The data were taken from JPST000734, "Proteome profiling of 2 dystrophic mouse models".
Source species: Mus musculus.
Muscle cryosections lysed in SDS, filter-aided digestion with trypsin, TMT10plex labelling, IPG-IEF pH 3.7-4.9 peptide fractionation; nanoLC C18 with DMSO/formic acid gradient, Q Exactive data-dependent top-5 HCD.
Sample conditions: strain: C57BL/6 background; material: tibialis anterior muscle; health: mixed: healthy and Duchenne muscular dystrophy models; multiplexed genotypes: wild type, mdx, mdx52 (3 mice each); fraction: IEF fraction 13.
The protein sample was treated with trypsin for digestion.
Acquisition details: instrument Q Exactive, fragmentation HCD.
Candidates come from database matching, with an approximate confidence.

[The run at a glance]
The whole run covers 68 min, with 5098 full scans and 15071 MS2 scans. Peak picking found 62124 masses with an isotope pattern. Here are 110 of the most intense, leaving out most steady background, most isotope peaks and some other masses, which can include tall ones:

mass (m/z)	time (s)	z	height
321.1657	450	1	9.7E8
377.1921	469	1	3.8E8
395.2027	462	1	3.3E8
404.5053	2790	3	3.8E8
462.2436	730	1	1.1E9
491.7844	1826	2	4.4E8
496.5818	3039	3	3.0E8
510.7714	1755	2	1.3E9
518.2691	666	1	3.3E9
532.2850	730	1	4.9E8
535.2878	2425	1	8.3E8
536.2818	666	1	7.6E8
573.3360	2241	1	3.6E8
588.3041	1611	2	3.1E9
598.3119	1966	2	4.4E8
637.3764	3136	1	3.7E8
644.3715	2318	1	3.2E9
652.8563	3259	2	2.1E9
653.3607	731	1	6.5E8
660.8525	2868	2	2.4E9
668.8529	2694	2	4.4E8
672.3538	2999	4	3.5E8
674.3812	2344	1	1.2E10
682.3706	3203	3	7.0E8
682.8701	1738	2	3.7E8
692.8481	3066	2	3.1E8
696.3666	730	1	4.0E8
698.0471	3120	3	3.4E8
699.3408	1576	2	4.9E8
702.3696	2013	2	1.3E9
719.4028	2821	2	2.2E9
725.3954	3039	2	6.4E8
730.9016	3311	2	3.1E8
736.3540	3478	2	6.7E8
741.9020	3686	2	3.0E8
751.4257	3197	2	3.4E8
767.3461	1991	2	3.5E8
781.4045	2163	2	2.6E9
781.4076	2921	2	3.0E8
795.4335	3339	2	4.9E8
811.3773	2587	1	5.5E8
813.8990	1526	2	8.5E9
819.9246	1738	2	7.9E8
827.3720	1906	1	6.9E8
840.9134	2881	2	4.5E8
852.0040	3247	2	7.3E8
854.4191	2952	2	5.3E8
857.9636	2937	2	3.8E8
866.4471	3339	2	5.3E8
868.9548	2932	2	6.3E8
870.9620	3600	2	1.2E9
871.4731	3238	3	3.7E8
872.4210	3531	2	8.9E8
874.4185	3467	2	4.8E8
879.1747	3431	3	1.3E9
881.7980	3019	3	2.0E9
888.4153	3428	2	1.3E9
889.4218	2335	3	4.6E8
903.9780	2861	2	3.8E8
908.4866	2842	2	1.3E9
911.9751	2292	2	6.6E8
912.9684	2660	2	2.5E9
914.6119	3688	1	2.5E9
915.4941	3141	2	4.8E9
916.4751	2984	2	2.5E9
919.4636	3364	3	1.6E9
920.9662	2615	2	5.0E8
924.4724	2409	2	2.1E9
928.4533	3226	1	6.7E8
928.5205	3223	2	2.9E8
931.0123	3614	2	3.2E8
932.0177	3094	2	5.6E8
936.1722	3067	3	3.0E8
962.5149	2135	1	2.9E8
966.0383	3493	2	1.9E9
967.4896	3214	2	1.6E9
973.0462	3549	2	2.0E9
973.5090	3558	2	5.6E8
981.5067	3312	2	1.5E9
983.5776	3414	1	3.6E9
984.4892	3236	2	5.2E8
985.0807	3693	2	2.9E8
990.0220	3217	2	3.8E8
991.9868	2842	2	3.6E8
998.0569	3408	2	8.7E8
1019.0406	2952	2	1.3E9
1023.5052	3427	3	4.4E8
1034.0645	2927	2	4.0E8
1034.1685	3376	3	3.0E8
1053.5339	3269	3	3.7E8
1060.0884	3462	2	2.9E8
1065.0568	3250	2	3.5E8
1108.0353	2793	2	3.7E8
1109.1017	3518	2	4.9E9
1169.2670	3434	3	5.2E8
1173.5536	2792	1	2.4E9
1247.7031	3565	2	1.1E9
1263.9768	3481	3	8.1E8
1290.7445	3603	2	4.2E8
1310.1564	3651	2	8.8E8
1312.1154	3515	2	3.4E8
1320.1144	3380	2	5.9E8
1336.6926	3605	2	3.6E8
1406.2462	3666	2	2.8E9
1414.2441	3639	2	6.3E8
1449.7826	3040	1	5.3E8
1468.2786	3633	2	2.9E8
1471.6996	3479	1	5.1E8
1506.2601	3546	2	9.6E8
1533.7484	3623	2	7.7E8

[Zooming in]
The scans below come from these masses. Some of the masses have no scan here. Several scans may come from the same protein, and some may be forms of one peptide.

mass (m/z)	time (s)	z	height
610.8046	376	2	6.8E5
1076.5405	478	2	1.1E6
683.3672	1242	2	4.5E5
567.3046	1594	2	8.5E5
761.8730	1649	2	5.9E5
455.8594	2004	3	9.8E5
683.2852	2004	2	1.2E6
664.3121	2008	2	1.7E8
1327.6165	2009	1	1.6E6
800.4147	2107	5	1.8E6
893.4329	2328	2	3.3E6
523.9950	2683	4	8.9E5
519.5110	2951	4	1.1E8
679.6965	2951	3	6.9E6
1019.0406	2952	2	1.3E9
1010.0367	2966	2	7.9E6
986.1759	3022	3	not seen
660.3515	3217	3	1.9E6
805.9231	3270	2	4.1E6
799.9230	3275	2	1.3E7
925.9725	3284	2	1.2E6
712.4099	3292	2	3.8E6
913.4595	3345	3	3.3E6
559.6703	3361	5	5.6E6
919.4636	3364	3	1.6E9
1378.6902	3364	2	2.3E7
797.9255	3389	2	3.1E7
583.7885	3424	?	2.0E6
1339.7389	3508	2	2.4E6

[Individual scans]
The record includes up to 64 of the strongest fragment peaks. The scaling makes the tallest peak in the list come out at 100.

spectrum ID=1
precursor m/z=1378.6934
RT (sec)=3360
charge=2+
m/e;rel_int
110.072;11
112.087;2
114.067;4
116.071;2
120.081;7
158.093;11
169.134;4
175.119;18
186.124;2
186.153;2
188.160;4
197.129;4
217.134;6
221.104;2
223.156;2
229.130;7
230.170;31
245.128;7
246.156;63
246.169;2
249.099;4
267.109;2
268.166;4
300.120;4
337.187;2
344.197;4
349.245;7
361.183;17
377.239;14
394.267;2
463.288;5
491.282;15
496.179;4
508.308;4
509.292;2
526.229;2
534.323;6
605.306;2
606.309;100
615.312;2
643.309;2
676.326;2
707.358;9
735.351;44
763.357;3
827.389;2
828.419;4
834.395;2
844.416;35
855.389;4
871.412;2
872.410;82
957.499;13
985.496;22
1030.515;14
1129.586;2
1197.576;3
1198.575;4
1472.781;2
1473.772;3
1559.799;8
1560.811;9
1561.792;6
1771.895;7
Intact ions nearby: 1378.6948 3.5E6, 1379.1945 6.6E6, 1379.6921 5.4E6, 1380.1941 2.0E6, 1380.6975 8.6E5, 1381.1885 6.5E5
Ion assignments: 110.072 imm H, 112.087 imm R-NH3, 120.081 imm F, 158.093 y1-NH3, 169.134 internal VP-CO, 175.119 y1, 197.129 internal VP, 217.134 internal PF-CO, 229.130 y2-NH3, 230.170 tag ion, 245.128 internal PF, 246.156 y2, 249.099 internal EH-H2O, 267.109 internal EH, 268.166 internal PVA, 300.120 internal PDS, 344.197 internal PFV, 349.245 a1, 361.183 y3, 377.239 b1, 463.288 a2, 491.282 b2, 496.179 internal NDEH, 606.309 b3, 643.309 internal PDSPFV, 676.326 y6, 707.358 a4, 735.351 b4, 763.357 y7, 834.395 y8, 844.416 a5, 855.389 b5-NH3, 872.410 b5, 957.499 a6, 985.496 b6, 1030.515 y10, 1129.586 y11, 1197.576 b8, 1198.575 b8 iso1, 1472.781 y14, 1559.799 y15, 1560.811 y15 iso1, 1771.895 y17
Interpretation: (+229.16)-FNDEHIPDSPFVVPVASLSDDAR (almost certain)
Protein: Filamin-C (Flnc, Q8VHX6)

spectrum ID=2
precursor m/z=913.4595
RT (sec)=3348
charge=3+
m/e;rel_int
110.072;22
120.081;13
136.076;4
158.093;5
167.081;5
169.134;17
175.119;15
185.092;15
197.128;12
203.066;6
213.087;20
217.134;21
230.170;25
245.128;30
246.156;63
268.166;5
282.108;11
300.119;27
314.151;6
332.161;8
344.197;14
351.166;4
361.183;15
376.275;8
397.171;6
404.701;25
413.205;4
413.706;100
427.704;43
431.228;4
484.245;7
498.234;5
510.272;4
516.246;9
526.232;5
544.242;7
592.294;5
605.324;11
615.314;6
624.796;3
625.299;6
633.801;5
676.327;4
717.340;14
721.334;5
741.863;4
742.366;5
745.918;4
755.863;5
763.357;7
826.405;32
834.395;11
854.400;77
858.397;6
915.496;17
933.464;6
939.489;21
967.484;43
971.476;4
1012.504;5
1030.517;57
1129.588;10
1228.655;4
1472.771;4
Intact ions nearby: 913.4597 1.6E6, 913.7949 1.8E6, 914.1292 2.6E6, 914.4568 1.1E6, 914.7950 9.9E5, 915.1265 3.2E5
Compared with scan 1, the neutral mass is about 18.02 Da lighter. Recurring here: scan 1's y2, y3, y6, y7, y8, y10, y11 and y14. Shifted by that mass: scan 1's b4 to 717.340, b5 to 854.400, b6 to 967.484.
Ion assignments: 110.072 imm H, 120.081 imm F, 158.093 y1-NH3, 167.081 internal SP-H2O, 169.134 internal VP-CO, 175.119 y1, 185.092 internal SP, 197.128 internal VP, 203.066 internal DS, 213.087 internal PD, 217.134 internal PF-CO, 230.170 tag ion, 245.128 internal PF, 246.156 y2, 268.166 internal PVA, 282.108 internal PDS-H2O, 300.119 internal PDS, 314.151 internal SPF-H2O, 332.161 internal SPF, 344.197 internal PFV, 361.183 y3, 397.171 internal PDSP, 413.205 internal IPDS, 427.704 b5++, 431.228 internal SPFV, 484.245 b6++, 544.242 internal PDSPF, 624.796 b9-H2O++, 633.801 b9++, 676.327 y6, 717.340 b4, 755.863 b11++, 763.357 y7, 826.405 a5, 834.395 y8, 854.400 b5, 933.464 y9, 939.489 a6, 967.484 b6, 1012.504 y10-H2O, 1030.517 y10, 1129.588 y11, 1228.655 y12, 1472.771 y14
Interpretation: (+229.16)-FND(-18.01)EHIPDSPFVVPVASLSDDAR (more likely than not) or (+229.16)-FNDE(-18.01)HIPDSPFVVPVASLSDDAR (less likely)
Protein: Filamin-C (Flnc, Q8VHX6)

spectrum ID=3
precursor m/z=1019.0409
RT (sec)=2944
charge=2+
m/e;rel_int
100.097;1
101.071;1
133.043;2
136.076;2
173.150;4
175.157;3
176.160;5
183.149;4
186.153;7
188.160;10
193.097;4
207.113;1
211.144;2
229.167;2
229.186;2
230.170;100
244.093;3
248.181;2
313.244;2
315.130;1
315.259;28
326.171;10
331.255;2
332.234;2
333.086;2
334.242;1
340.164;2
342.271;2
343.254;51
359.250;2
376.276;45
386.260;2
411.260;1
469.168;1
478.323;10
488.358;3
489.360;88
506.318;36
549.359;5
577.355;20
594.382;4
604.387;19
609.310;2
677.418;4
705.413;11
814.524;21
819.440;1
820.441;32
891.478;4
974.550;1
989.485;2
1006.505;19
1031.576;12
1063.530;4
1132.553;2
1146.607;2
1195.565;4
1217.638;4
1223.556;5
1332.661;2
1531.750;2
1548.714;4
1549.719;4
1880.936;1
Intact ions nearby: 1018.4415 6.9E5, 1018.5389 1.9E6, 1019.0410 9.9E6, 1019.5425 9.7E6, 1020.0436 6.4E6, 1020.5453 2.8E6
Ion assignments: 101.071 imm Q, 133.043 imm C(cam), 136.076 imm Y, 183.149 internal PI-CO, 211.144 internal PI, 230.170 tag ion, 244.093 internal QD, 315.130 internal AQD, 315.259 a1, 326.171 internal PID, 333.086 internal DGC(+57.02), 343.254 b1, 359.250 y1-NH3, 376.276 y1, 478.323 a2, 489.360 y2, 506.318 b2, 549.359 a3, 577.355 b3, 604.387 y3, 677.418 a4, 705.413 b4, 814.524 y5, 820.441 b5, 891.478 b6, 974.550 y6, 989.485 b7-NH3, 1006.505 b7, 1031.576 y7, 1063.530 b8, 1146.607 y8, 1195.565 a9, 1217.638 y9, 1223.556 b9, 1332.661 y10, 1531.750 y12, 1548.714 b12, 1549.719 b12 iso1
Interpretation: (+229.16)-LYAQDADGC(+57.02)PIDIK(+229.16) (almost certain)
Protein: Filamin-C (Flnc, Q8VHX6)

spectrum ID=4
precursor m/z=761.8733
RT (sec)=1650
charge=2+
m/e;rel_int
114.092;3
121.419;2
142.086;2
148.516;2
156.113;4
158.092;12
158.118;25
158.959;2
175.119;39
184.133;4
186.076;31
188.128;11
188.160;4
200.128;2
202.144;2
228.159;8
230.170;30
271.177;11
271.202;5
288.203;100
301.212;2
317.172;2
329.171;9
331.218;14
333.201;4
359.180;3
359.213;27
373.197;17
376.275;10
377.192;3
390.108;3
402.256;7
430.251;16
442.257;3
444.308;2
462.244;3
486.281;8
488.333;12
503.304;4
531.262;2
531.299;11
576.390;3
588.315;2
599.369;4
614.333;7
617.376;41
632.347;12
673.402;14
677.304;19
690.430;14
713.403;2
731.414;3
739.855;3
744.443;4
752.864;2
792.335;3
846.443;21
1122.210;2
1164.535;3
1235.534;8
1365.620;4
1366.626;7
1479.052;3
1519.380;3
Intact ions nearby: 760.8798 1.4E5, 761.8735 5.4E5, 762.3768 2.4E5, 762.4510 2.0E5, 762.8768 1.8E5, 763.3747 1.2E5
Ion assignments: 158.092 y1-NH3, 175.119 y1, 230.170 tag ion, 271.177 y2-NH3, 288.203 y2, 331.218 a1, 359.213 b1, 390.108 internal DC(+57.02)N, 402.256 a2, 430.251 b2, 503.304 a3, 531.299 b3, 614.333 b4-H2O, 632.347 b4, 677.304 y5, 713.403 b5-H2O, 731.414 b5, 752.864 parent-H2O++, 792.335 y6, 846.443 b6, 1164.535 y10, 1235.534 b9
Interpretation: (+229.16)-EATTVDC(+57.02)NDLR (almost certain)
Protein: Leucine-rich repeat neuronal protein 1 (Lrrn1, Q61809)

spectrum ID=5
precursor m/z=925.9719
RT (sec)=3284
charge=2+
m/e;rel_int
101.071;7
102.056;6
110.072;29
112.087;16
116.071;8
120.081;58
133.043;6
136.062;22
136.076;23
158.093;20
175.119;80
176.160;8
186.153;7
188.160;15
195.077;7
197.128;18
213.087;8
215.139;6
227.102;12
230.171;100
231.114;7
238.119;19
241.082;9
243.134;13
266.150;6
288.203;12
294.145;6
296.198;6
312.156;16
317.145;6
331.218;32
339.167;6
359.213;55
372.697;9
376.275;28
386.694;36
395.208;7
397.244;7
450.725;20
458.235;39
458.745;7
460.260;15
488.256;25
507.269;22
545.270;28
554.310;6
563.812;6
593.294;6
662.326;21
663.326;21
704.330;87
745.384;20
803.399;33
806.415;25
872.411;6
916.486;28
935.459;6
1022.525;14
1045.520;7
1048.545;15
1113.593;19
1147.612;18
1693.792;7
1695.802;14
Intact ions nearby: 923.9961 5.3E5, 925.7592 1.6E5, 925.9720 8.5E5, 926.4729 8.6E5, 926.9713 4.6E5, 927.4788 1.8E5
Ion assignments: 102.056 imm E, 112.087 imm R-NH3, 133.043 imm C(cam), 158.093 y1-NH3, 175.119 y1, 230.171 tag ion, 288.203 y2, 331.218 a1, 359.213 b1, 460.260 a2, 488.256 b2, 704.330 b4, 803.399 b5, 806.415 y7, 916.486 b6, 935.459 y8, 1045.520 b7, 1048.545 y9, 1147.612 y10
Interpretation: (+229.16)-EETDVLEASLC(+57.02)SLR (almost certain)
Protein: Rab GTPase-binding effector protein 2 (Rabep2, Q91WG2)

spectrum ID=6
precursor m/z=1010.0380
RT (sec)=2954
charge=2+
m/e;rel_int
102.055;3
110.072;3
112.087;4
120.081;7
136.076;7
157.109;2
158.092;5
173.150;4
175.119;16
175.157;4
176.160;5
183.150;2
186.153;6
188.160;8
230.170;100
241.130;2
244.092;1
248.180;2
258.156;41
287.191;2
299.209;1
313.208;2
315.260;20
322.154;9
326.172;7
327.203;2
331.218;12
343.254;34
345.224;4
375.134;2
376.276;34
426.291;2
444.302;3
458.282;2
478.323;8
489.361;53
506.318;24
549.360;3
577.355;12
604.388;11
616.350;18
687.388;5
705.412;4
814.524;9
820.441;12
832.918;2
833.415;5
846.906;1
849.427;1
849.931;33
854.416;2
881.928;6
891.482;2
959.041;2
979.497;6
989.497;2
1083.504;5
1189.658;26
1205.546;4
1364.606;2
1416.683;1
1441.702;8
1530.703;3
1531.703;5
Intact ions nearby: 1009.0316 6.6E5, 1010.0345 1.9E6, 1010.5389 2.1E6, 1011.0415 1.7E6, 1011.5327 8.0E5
Against scan 3, the neutral mass is about 18.01 Da lighter. The peaks in common include that scan's b3, b4, b5, b6, y1, y2, y3 and y5. Shifted by that mass: scan 3's b9 to 1205.546, b12 to 1530.703.
Ion assignments: 136.076 imm Y, 230.170 tag ion, 315.260 a1, 326.172 internal PID, 343.254 b1, 376.276 y1, 478.323 a2, 489.361 y2, 506.318 b2, 549.360 a3, 577.355 b3, 604.388 y3, 705.412 b4, 814.524 y5, 820.441 b5, 891.482 b6, 1205.546 b9, 1530.703 b12, 1531.703 b12 iso1
Interpretation: (+229.16)-LYAQDAD(-18.01)GC(+57.02)PIDIK(+229.16) (highly likely)
Protein: Filamin-C (Flnc, Q8VHX6)

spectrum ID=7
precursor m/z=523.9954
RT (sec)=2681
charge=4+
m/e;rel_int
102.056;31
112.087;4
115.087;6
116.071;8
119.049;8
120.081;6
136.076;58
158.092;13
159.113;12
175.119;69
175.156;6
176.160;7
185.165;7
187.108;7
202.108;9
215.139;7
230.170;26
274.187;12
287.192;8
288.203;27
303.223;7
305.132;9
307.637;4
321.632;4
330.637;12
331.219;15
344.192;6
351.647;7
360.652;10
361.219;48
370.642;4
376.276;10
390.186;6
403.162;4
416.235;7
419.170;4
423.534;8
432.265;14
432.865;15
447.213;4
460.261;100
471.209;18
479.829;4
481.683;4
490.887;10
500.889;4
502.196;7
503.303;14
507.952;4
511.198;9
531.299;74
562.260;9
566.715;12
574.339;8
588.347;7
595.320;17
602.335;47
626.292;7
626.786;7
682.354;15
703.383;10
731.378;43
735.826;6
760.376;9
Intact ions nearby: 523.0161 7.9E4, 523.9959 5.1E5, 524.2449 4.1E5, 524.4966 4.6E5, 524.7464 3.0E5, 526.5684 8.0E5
Ion assignments: 102.056 imm E, 112.087 imm R-NH3, 136.076 imm Y, 158.092 y1-NH3, 159.113 internal SV-CO, 175.119 y1, 187.108 internal SV, 230.170 tag ion, 274.187 y2, 303.223 a1, 331.219 b1, 344.192 y3-NH3, 361.219 y3, 390.186 y7-H2O++, 432.265 a2, 460.261 b2, 502.196 y9-H2O++, 503.303 a3, 511.198 y9++, 531.299 b3, 566.715 y10-H2O++, 574.339 a4, 595.320 y5, 602.335 b4, 682.354 y6, 703.383 a5, 731.378 b5
Interpretation: (+229.16)-TEAAEIVEGEDSAYSVR, carrying a calcium ion in place of two protons (+37.947 Da) at an undetermined site (highly likely)
Protein: Filamin-C (Flnc, Q8VHX6)

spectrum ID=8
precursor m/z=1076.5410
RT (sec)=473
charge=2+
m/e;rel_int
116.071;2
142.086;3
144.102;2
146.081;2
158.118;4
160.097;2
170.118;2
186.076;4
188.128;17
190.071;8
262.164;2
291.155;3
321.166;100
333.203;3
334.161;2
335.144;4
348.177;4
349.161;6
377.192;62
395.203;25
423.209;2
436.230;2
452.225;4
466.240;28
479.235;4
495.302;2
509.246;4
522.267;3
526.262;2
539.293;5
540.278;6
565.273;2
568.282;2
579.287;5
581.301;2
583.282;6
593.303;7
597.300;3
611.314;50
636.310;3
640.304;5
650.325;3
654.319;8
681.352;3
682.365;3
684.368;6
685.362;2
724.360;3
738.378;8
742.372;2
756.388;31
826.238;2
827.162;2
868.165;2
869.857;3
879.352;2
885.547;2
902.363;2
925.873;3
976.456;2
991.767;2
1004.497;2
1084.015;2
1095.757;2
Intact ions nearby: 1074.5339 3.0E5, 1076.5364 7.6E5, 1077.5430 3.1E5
Ion assignments: none made
Interpretation: not identified

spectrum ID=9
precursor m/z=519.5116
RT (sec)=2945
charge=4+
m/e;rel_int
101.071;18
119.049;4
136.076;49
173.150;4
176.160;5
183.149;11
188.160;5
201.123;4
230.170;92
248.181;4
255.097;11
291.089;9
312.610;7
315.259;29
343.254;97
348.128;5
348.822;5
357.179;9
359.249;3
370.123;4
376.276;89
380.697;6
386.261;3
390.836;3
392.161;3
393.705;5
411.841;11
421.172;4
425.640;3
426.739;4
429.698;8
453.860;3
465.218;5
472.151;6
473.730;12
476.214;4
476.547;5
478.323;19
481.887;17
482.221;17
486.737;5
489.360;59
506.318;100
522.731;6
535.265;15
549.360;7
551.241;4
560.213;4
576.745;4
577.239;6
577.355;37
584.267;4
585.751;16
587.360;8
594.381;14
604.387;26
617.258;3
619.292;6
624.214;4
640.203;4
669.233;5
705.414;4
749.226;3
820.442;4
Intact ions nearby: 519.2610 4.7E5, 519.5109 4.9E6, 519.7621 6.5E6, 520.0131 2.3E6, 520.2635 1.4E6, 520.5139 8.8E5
Ion assignments: none made
Interpretation: no confident match

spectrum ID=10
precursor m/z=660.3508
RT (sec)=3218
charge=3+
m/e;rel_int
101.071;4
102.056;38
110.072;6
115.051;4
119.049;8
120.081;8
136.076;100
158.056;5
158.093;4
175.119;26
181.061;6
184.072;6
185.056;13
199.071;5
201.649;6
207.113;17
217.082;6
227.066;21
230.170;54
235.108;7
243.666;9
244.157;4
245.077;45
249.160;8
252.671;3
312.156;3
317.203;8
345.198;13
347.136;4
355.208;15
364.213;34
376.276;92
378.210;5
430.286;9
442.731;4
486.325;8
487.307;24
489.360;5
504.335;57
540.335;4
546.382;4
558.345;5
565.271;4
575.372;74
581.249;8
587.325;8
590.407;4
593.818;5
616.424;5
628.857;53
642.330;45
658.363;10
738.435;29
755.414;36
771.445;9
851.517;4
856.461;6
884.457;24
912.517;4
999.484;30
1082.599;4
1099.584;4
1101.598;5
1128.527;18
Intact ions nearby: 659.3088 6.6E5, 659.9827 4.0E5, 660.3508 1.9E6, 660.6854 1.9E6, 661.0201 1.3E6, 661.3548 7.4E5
Ion assignments: 101.071 imm Q, 102.056 imm E, 136.076 imm Y, 207.113 internal YA-CO, 217.082 internal ED-CO, 227.066 internal ED-H2O, 230.170 tag ion, 235.108 internal YA, 244.157 y2-NH3++, 245.077 internal ED, 252.671 y2++, 317.203 b1, 376.276 y1, 430.286 b2, 486.325 y2-H2O, 487.307 y2-NH3, 504.335 y2, 558.345 y3-NH3, 575.372 y3, 642.330 b4, 738.435 y4, 755.414 b5, 851.517 y5, 856.461 a6, 884.457 b6, 999.484 b7, 1128.527 b8
Interpretation: (+229.16)-SID(-18.01)DLEDELYAQK(+229.16) (about even) or (+229.16)-SIDD(-18.01)LEDELYAQK(+229.16) (about even)
Protein: Tropomyosin alpha-1 chain (Tpm1, P58771)

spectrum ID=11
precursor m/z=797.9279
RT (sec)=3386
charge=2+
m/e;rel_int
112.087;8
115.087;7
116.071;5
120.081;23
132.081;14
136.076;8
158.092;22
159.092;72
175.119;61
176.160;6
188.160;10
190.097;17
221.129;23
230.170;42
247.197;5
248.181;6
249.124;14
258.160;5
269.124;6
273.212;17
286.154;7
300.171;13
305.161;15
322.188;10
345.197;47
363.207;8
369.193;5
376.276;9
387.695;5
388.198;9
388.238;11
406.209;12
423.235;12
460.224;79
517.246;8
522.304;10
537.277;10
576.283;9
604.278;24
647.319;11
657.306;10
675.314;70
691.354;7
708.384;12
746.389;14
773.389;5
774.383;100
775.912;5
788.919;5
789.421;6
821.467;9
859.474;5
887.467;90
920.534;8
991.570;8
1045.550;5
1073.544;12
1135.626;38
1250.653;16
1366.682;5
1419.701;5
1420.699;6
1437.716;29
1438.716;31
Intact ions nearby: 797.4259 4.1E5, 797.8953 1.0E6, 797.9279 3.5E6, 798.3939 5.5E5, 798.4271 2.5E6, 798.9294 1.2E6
Ion assignments: 112.087 imm R-NH3, 120.081 imm F, 158.092 y1-NH3, 159.092 imm W, 175.119 y1, 221.129 internal TF-CO, 230.170 tag ion, 249.124 internal TF, 258.160 internal WV-CO, 286.154 internal WV, 300.171 internal IW, 305.161 y2-NH3, 322.188 y2, 345.197 b1, 406.209 y3-NH3, 423.235 y3, 460.224 b2, 517.246 b3, 522.304 y4, 576.283 a4, 604.278 b4, 647.319 a5, 657.306 b5-H2O, 675.314 b5, 691.354 y5-NH3, 708.384 y5, 746.389 a6, 774.383 b6, 788.919 parent-H2O++, 789.421 parent-H2O++ iso1, 821.467 y6, 859.474 a7, 887.467 b7, 920.534 y7, 991.570 y8, 1045.550 a8, 1073.544 b8, 1135.626 y10, 1250.653 y11
Interpretation: (+229.16)-DDGSAVIWVTFR (almost certain)
Protein: Coactosin-like protein (Cotl1, Q9CQI6)

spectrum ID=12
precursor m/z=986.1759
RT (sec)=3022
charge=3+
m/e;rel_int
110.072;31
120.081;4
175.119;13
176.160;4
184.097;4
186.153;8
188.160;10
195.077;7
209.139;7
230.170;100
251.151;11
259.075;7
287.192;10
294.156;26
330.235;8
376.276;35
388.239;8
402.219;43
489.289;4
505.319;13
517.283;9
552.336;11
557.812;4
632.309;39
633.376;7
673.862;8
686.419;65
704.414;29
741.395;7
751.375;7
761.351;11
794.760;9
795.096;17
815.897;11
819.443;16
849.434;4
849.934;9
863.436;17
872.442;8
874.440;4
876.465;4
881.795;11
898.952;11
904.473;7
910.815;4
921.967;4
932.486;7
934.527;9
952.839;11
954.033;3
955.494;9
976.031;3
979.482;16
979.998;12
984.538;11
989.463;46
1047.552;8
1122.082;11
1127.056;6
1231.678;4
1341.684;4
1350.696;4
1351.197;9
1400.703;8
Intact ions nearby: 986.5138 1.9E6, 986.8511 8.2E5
Ion assignments: 230.170 tag ion, 287.192 b1, 376.276 y1, 388.239 b2, 489.289 a3, 505.319 y2, 517.283 b3, 632.309 b4, 633.376 y3, 673.862 b8++, 704.414 y4, 761.351 b5, 819.443 y5, 863.436 b11++, 874.440 b6, 898.952 b12++, 955.494 b13++, 976.031 y12-NH3++, 984.538 y12++, 989.463 b7, 1047.552 y6, 1127.056 b15++, 1231.678 y8
Interpretation: (+229.16)-GTEDELDK(+229.16)YSEALK(+100.02)DAQEK(+229.16) (highly likely)
Protein: Tropomyosin alpha-1 chain (Tpm1, P58771) (or a close relative)

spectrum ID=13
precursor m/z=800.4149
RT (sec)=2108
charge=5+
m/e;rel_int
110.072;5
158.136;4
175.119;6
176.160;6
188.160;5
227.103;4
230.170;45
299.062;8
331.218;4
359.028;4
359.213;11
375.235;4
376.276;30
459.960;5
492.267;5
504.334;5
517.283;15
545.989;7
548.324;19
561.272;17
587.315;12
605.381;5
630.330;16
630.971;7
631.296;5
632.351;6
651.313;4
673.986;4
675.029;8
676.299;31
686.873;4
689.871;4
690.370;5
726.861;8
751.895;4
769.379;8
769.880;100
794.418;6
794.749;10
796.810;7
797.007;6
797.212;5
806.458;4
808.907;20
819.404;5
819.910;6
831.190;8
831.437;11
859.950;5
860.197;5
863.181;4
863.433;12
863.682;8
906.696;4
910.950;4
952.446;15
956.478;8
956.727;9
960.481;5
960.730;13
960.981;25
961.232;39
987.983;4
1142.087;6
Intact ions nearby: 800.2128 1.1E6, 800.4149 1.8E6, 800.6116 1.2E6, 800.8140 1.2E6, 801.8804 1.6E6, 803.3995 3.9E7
Ion assignments: 230.170 tag ion, 331.218 a1, 359.213 b1, 376.276 y1, 459.960 y6+++, 517.283 b5++, 545.989 y8+++, 548.324 y3, 561.272 b3, 630.330 b7++, 675.029 y11+++, 676.299 b4, 686.873 b8++, 794.418 y15+++, 794.749 y15+++ iso1, 796.810 parent-NH3^5, 797.007 parent-NH3^5 iso1, 797.212 parent-NH3^5 iso2, 808.907 b10++, 956.478 y19+++, 987.983 b14++
Interpretation: (+229.16)-ESDDK(+229.16)PEIEDVGSDEEEEEK(+229.16)K(+229.16)DGDK(+229.16) as its M+1 isotope (almost certain)
Protein: Heat shock protein HSP 90-alpha (Hsp90aa1, P07901)

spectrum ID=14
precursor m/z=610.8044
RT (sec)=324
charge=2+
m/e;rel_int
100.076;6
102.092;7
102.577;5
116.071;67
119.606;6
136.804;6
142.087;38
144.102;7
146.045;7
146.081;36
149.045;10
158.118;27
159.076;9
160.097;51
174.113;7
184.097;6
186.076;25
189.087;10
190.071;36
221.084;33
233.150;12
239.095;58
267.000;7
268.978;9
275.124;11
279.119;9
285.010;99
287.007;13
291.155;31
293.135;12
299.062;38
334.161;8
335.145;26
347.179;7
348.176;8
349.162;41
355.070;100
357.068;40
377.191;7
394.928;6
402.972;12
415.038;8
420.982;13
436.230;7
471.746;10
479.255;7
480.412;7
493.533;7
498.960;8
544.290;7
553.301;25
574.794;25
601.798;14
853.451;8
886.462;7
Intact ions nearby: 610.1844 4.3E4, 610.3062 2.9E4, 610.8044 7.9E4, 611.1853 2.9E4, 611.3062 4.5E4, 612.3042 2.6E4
Ion assignments: none made
Interpretation: unassigned

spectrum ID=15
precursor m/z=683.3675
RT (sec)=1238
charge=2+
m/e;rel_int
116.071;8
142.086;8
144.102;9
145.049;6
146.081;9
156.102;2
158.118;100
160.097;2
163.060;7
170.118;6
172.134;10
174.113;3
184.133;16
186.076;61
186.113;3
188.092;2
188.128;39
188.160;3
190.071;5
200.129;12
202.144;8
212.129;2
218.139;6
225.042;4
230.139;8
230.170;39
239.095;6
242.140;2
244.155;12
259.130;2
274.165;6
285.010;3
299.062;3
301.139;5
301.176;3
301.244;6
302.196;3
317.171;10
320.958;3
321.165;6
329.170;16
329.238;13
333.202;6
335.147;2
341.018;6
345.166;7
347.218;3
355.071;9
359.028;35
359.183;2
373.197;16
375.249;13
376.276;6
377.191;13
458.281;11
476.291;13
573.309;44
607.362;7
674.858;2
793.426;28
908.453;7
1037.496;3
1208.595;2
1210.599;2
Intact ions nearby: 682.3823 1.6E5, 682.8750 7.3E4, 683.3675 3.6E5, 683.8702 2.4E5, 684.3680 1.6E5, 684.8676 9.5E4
Ion assignments: 230.170 tag ion, 301.244 a1, 329.238 b1, 376.276 y1, 458.281 b2, 573.309 b3, 607.362 y4, 674.858 parent-NH3++, 793.426 y6, 908.453 y7, 1037.496 y8
Interpretation: (+229.16)-VEN(+0.98)GESGSK(+229.16) (almost certain)
Protein: Myosin light chain kinase, smooth muscle (Mylk, Q6PDN3)

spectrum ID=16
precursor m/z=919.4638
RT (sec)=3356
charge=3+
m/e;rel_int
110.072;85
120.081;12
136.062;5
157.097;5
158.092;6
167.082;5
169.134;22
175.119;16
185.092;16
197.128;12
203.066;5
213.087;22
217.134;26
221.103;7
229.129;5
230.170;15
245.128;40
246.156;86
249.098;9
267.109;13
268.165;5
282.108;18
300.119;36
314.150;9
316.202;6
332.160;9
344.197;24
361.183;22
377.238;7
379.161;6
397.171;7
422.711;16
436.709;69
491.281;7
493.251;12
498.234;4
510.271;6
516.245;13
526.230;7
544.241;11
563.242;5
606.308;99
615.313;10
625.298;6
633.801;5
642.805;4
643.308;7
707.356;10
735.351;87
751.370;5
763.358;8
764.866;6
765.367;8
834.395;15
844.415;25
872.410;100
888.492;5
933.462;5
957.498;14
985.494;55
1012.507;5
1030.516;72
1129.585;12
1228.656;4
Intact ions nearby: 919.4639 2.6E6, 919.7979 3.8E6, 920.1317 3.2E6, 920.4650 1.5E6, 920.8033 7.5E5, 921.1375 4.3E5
The same neutral mass as scan 1, at another charge and at about the same time. The peaks in common include that scan's b6, y1, y2, y3, y7, y8, y10 and y11.
Ion assignments: 110.072 imm H, 120.081 imm F, 157.097 internal SP-CO, 158.092 y1-NH3, 167.082 internal SP-H2O, 169.134 internal VP-CO, 175.119 y1, 185.092 internal SP, 197.128 internal VP, 203.066 internal DS, 213.087 internal PD, 217.134 internal PF-CO, 229.129 y2-NH3, 230.170 tag ion, 245.128 internal PF, 246.156 y2, 249.098 internal EH-H2O, 267.109 internal EH, 268.165 internal PVA, 282.108 internal PDS-H2O, 300.119 internal PDS, 314.150 internal SPF-H2O, 332.160 internal SPF, 344.197 internal PFV, 361.183 y3, 377.238 b1, 397.171 internal PDSP, 436.709 b5++, 491.281 b2, 493.251 b6++, 544.241 internal PDSPF, 563.242 y5, 606.308 b3, 633.801 b9-H2O++, 642.805 b9++, 643.308 internal PDSPFV, 707.356 a4, 735.351 b4, 763.358 y7, 764.866 b11++, 765.367 b11++ iso1, 834.395 y8, 844.415 a5, 872.410 b5, 933.462 y9, 957.498 a6, 985.494 b6, 1012.507 y10-H2O, 1030.516 y10, 1129.585 y11, 1228.656 y12
Interpretation: (+229.16)-FNDEHIPDSPFVVPVASLSDDAR (almost certain)
Protein: Filamin-C (Flnc, Q8VHX6)

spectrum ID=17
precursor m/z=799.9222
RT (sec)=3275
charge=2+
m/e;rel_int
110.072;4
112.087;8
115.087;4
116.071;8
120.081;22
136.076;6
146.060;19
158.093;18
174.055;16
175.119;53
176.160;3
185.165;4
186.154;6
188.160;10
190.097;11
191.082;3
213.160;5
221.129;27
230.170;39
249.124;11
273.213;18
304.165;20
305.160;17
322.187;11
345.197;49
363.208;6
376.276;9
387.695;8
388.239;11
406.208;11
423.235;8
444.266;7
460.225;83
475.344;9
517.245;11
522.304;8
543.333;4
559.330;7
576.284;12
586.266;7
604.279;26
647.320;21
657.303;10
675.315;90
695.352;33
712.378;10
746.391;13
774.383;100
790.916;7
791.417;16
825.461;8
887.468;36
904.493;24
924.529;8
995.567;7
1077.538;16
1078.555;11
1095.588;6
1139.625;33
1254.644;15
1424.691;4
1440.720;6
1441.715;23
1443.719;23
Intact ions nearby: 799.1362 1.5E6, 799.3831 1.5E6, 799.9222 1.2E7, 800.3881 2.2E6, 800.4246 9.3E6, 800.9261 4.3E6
Relative to scan 11, this peptide measures about 3.99 Da heavier. Recurring here: scan 11's b4, b5, b6, b7, y1, y2, y3 and y4. Shifted by that mass: scan 11's b8 to 1077.538, y5 to 712.378, y6 to 825.461, y7 to 924.529, y8 to 995.567.
Ion assignments: 112.087 imm R-NH3, 120.081 imm F, 158.093 y1-NH3, 175.119 y1, 185.165 internal VI-CO, 213.160 internal VI, 221.129 internal TF-CO, 230.170 tag ion, 249.124 internal TF, 304.165 internal IW(+3.99), 305.160 y2-NH3, 322.187 y2, 345.197 b1, 406.208 y3-NH3, 423.235 y3, 460.225 b2, 517.245 b3, 522.304 y4, 576.284 a4, 586.266 b4-H2O, 604.279 b4, 647.320 a5, 657.303 b5-H2O, 675.315 b5, 695.352 y5-NH3, 712.378 y5, 746.391 a6, 774.383 b6, 790.916 parent-H2O++, 791.417 parent-NH3++, 825.461 y6, 887.468 b7, 924.529 y7, 995.567 y8, 1077.538 b8, 1139.625 y10, 1254.644 y11
Interpretation: (+229.16)-DDGSAVIW(+3.99)VTFR (highly likely)
Protein: Coactosin-like protein (Cotl1, Q9CQI6)

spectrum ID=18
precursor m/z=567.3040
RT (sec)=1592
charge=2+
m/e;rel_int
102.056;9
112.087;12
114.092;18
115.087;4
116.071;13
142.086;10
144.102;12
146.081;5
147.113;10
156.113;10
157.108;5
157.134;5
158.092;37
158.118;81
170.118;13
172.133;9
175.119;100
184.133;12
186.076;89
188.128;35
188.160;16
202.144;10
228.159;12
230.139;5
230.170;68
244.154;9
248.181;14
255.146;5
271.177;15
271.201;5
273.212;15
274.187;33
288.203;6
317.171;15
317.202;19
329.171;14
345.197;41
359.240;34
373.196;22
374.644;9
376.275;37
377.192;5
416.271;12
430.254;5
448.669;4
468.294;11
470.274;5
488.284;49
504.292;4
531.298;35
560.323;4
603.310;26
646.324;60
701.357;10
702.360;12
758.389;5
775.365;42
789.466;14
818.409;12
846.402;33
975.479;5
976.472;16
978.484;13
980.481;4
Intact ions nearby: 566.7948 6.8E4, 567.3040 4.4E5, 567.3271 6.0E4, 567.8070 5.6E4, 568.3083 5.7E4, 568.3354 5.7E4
Ion assignments: 102.056 imm E, 112.087 imm R-NH3, 157.108 y1-H2O, 158.092 y1-NH3, 175.119 y1, 230.170 tag ion, 271.177 y2-NH3, 288.203 y2, 317.202 b1, 359.240 y3, 416.271 b2, 470.274 y4-H2O, 488.284 y4, 531.298 b3, 603.310 y5, 646.324 b4, 775.365 b5, 818.409 a6, 846.402 b6
Interpretation: (+229.16)-SVDDEALR (almost certain)
Protein: Myotubularin-related protein 9 (Mtmr9, Q9Z2D0)

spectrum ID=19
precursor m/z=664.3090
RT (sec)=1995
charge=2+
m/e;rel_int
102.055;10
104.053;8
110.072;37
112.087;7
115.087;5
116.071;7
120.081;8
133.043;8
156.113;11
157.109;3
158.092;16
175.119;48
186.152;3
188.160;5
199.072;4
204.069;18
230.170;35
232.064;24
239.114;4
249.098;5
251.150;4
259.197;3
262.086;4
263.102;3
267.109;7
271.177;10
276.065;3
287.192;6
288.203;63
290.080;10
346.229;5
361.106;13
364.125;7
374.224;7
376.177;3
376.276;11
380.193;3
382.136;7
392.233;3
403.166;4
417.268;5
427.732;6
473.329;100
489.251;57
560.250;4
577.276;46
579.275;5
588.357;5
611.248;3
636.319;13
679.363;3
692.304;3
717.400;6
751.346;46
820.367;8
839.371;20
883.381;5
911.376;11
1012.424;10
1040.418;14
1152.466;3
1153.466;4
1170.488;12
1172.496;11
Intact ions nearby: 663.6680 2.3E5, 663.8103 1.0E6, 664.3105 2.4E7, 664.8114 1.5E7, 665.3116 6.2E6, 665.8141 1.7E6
Ion assignments: 102.055 imm E, 112.087 imm R-NH3, 120.081 imm F, 133.043 imm C(cam), 157.109 y1-H2O, 158.092 y1-NH3, 175.119 y1, 230.170 tag ion, 259.197 a1, 262.086 internal C(+57.02)E-CO, 263.102 internal DF, 271.177 y2-NH3, 276.065 internal DC(+57.02), 287.192 b1, 288.203 y2, 290.080 internal C(+57.02)E, 346.229 a2, 374.224 b2, 403.166 internal C(+57.02)EL, 489.251 b3, 560.250 y4-NH3, 577.276 y4, 636.319 b4, 692.304 y5, 751.346 b5, 839.371 y6, 883.381 a6, 911.376 b6, 1012.424 a7, 1040.418 b7
Interpretation: (+229.16)-GSDFDC(+57.02)ELR (almost certain)
Protein: Heterogeneous nuclear ribonucleoprotein K (Hnrnpk, P61979)

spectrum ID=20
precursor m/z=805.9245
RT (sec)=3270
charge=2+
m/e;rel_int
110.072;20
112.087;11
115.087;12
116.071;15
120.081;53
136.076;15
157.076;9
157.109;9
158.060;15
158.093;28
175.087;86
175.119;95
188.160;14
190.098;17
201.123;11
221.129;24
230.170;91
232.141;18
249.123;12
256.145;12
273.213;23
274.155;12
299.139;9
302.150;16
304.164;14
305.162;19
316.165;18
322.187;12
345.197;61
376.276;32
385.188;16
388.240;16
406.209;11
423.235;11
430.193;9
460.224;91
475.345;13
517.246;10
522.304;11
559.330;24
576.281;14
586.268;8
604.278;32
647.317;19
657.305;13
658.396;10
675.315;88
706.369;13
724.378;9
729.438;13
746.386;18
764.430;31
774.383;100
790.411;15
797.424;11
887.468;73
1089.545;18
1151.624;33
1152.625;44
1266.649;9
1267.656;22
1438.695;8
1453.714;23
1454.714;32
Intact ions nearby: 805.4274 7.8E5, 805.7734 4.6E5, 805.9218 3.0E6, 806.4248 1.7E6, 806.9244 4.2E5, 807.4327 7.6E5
Compared with scan 11, the neutral mass is about 15.99 Da heavier. The peaks in common include scan 11's b4, b5, b6, b7, y1, y2, y3 and y4. Shifted by that mass: scan 11's b8 to 1089.545, y5 to 724.378, y10 to 1151.624, y11 to 1266.649.
Ion assignments: 112.087 imm R-NH3, 120.081 imm F, 157.109 y1-H2O, 158.093 y1-NH3, 175.119 y1, 201.123 internal VT, 221.129 internal TF-CO, 230.170 tag ion, 249.123 internal TF, 274.155 internal W(+15.99)V-CO, 302.150 internal W(+15.99)V, 305.162 y2-NH3, 316.165 internal IW(+15.99), 322.187 y2, 345.197 b1, 406.209 y3-NH3, 423.235 y3, 460.224 b2, 517.246 b3, 522.304 y4, 576.281 a4, 586.268 b4-H2O, 604.278 b4, 647.317 a5, 657.305 b5-H2O, 675.315 b5, 706.369 y5-H2O, 724.378 y5, 746.386 a6, 774.383 b6, 887.468 b7, 1089.545 b8, 1151.624 y10, 1152.625 y10 iso1, 1266.649 y11
Interpretation: (+229.16)-DDGSAVIW(+15.99)VTFR (highly likely)
Protein: Coactosin-like protein (Cotl1, Q9CQI6)

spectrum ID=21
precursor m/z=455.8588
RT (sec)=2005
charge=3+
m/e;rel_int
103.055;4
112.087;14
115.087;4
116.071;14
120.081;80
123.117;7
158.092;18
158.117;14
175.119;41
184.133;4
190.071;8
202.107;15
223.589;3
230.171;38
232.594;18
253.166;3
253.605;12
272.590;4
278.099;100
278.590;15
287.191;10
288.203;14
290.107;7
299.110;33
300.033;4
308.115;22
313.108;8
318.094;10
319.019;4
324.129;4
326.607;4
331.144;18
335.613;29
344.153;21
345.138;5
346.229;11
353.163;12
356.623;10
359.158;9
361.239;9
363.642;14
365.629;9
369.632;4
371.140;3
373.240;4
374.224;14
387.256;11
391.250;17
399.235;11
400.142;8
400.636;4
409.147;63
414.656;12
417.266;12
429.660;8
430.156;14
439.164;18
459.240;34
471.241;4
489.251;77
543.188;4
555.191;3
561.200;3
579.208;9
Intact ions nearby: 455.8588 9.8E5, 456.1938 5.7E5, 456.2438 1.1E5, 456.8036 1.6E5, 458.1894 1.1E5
Compared with scan 19, this peptide measures about 37.95 Da heavier. The peaks in common include that scan's b1, b2, b3, y1 and y2.
Ion assignments: 112.087 imm R-NH3, 120.081 imm F, 158.092 y1-NH3, 175.119 y1, 230.171 tag ion, 287.191 b1, 288.203 y2, 299.110 y4-H2O++, 308.115 y4++, 346.229 a2, 356.623 y5-H2O++, 365.629 y5++, 374.224 b2, 430.156 y6-H2O++, 439.164 y6++, 471.241 b3-H2O, 489.251 b3
Interpretation: (+229.16)-GSDFDC(+57.02)ELR + a calcium ion in place of two protons (+37.947 Da) (site open) (highly likely)
Protein: Heterogeneous nuclear ribonucleoprotein K (Hnrnpk, P61979)

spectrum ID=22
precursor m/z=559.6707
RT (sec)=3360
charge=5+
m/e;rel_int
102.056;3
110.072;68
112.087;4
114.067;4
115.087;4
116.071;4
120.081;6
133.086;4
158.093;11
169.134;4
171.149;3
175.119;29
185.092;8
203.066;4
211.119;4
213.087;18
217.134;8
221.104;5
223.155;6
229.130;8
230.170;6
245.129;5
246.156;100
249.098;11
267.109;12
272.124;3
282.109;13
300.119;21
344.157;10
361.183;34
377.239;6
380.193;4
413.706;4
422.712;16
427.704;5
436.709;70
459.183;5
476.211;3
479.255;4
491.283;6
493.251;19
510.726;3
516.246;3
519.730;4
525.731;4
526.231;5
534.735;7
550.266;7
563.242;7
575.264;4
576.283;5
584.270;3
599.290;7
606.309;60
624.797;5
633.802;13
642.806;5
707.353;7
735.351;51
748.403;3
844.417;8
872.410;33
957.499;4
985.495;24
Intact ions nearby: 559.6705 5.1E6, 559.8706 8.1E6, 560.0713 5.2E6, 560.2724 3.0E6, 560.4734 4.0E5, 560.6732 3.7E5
Ion assignments: none made
Interpretation: unassigned

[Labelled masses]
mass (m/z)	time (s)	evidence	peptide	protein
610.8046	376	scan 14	no label	-
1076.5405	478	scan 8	no label	-
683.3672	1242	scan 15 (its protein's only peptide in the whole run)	(+229.16)-VEN(+0.98)GESGSK(+229.16)	Mylk (rests on one peptide)
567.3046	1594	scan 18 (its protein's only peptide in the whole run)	(+229.16)-SVDDEALR	Mtmr9 (rests on one peptide)
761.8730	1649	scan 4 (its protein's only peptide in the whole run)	(+229.16)-EATTVDC(+57.02)NDLR	Lrrn1 (rests on one peptide)
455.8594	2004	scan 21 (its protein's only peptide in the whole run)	(+229.16)-GSDFDC(+57.02)ELR, carrying a calcium ion in place of two protons (+37.947 Da) at an undetermined site	Hnrnpk (rests on one peptide)
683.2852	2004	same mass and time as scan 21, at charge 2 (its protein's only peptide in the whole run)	(+229.16)-GSDFDC(+57.02)ELR and a calcium ion in place of two protons (+37.947 Da), position not fixed by the fragments	Hnrnpk (rests on one peptide)
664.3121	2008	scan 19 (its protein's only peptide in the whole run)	(+229.16)-GSDFDC(+57.02)ELR	Hnrnpk (rests on one peptide)
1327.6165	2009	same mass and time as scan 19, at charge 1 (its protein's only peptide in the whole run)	(+229.16)-GSDFDC(+57.02)ELR	Hnrnpk (rests on one peptide)
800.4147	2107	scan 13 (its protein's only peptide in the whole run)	(+229.16)-ESDDK(+229.16)PEIEDVGSDEEEEEK(+229.16)K(+229.16)DGDK(+229.16) as its M+1 isotope	Hsp90aa1 (rests on one peptide)
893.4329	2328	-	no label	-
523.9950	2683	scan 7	(+229.16)-TEAAEIVEGEDSAYSVR, carrying a calcium ion in place of two protons (+37.947 Da) at an undetermined site	Flnc
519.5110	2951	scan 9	no label	-
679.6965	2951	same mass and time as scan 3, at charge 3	(+229.16)-LYAQDADGC(+57.02)PIDIK(+229.16)	Flnc
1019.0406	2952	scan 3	(+229.16)-LYAQDADGC(+57.02)PIDIK(+229.16)	Flnc
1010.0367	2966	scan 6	(+229.16)-LYAQDAD(-18.01)GC(+57.02)PIDIK(+229.16)	Flnc
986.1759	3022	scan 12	(+229.16)-GTEDELDK(+229.16)YSEALK(+100.02)DAQEK(+229.16)	Tpm1 (or a close relative)
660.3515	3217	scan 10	(+229.16)-SID(-18.01)DLEDELYAQK(+229.16) (site uncertain)	Tpm1
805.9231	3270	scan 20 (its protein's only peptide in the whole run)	(+229.16)-DDGSAVIW(+15.99)VTFR	Cotl1 (rests on one peptide)
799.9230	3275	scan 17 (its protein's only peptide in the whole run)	(+229.16)-DDGSAVIW(+3.99)VTFR	Cotl1 (rests on one peptide)
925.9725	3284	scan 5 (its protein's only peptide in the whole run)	(+229.16)-EETDVLEASLC(+57.02)SLR	Rabep2 (rests on one peptide)
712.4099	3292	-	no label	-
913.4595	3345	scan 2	(+229.16)-FND(-18.01)EHIPDSPFVVPVASLSDDAR (site uncertain)	Flnc
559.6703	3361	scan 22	no label	-
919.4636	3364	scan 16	(+229.16)-FNDEHIPDSPFVVPVASLSDDAR	Flnc
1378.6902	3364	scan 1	(+229.16)-FNDEHIPDSPFVVPVASLSDDAR	Flnc
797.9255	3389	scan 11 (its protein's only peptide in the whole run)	(+229.16)-DDGSAVIWVTFR	Cotl1 (rests on one peptide)
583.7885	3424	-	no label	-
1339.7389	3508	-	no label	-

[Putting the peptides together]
- Scans 1, 2, 3, 6, 7 and 16: 3 peptides of Filamin-C (Flnc, Q8VHX6). These scans cover residues 705-718, 2262-2278 and 2388-2410 of its 2726 residues.
- Scans 10 and 12: 2 peptides of Tropomyosin alpha-1 chain (Tpm1, P58771). These scans cover residues 52-70 and 252-264 of its 284 residues. 1 of the peptides could also come from a close relative.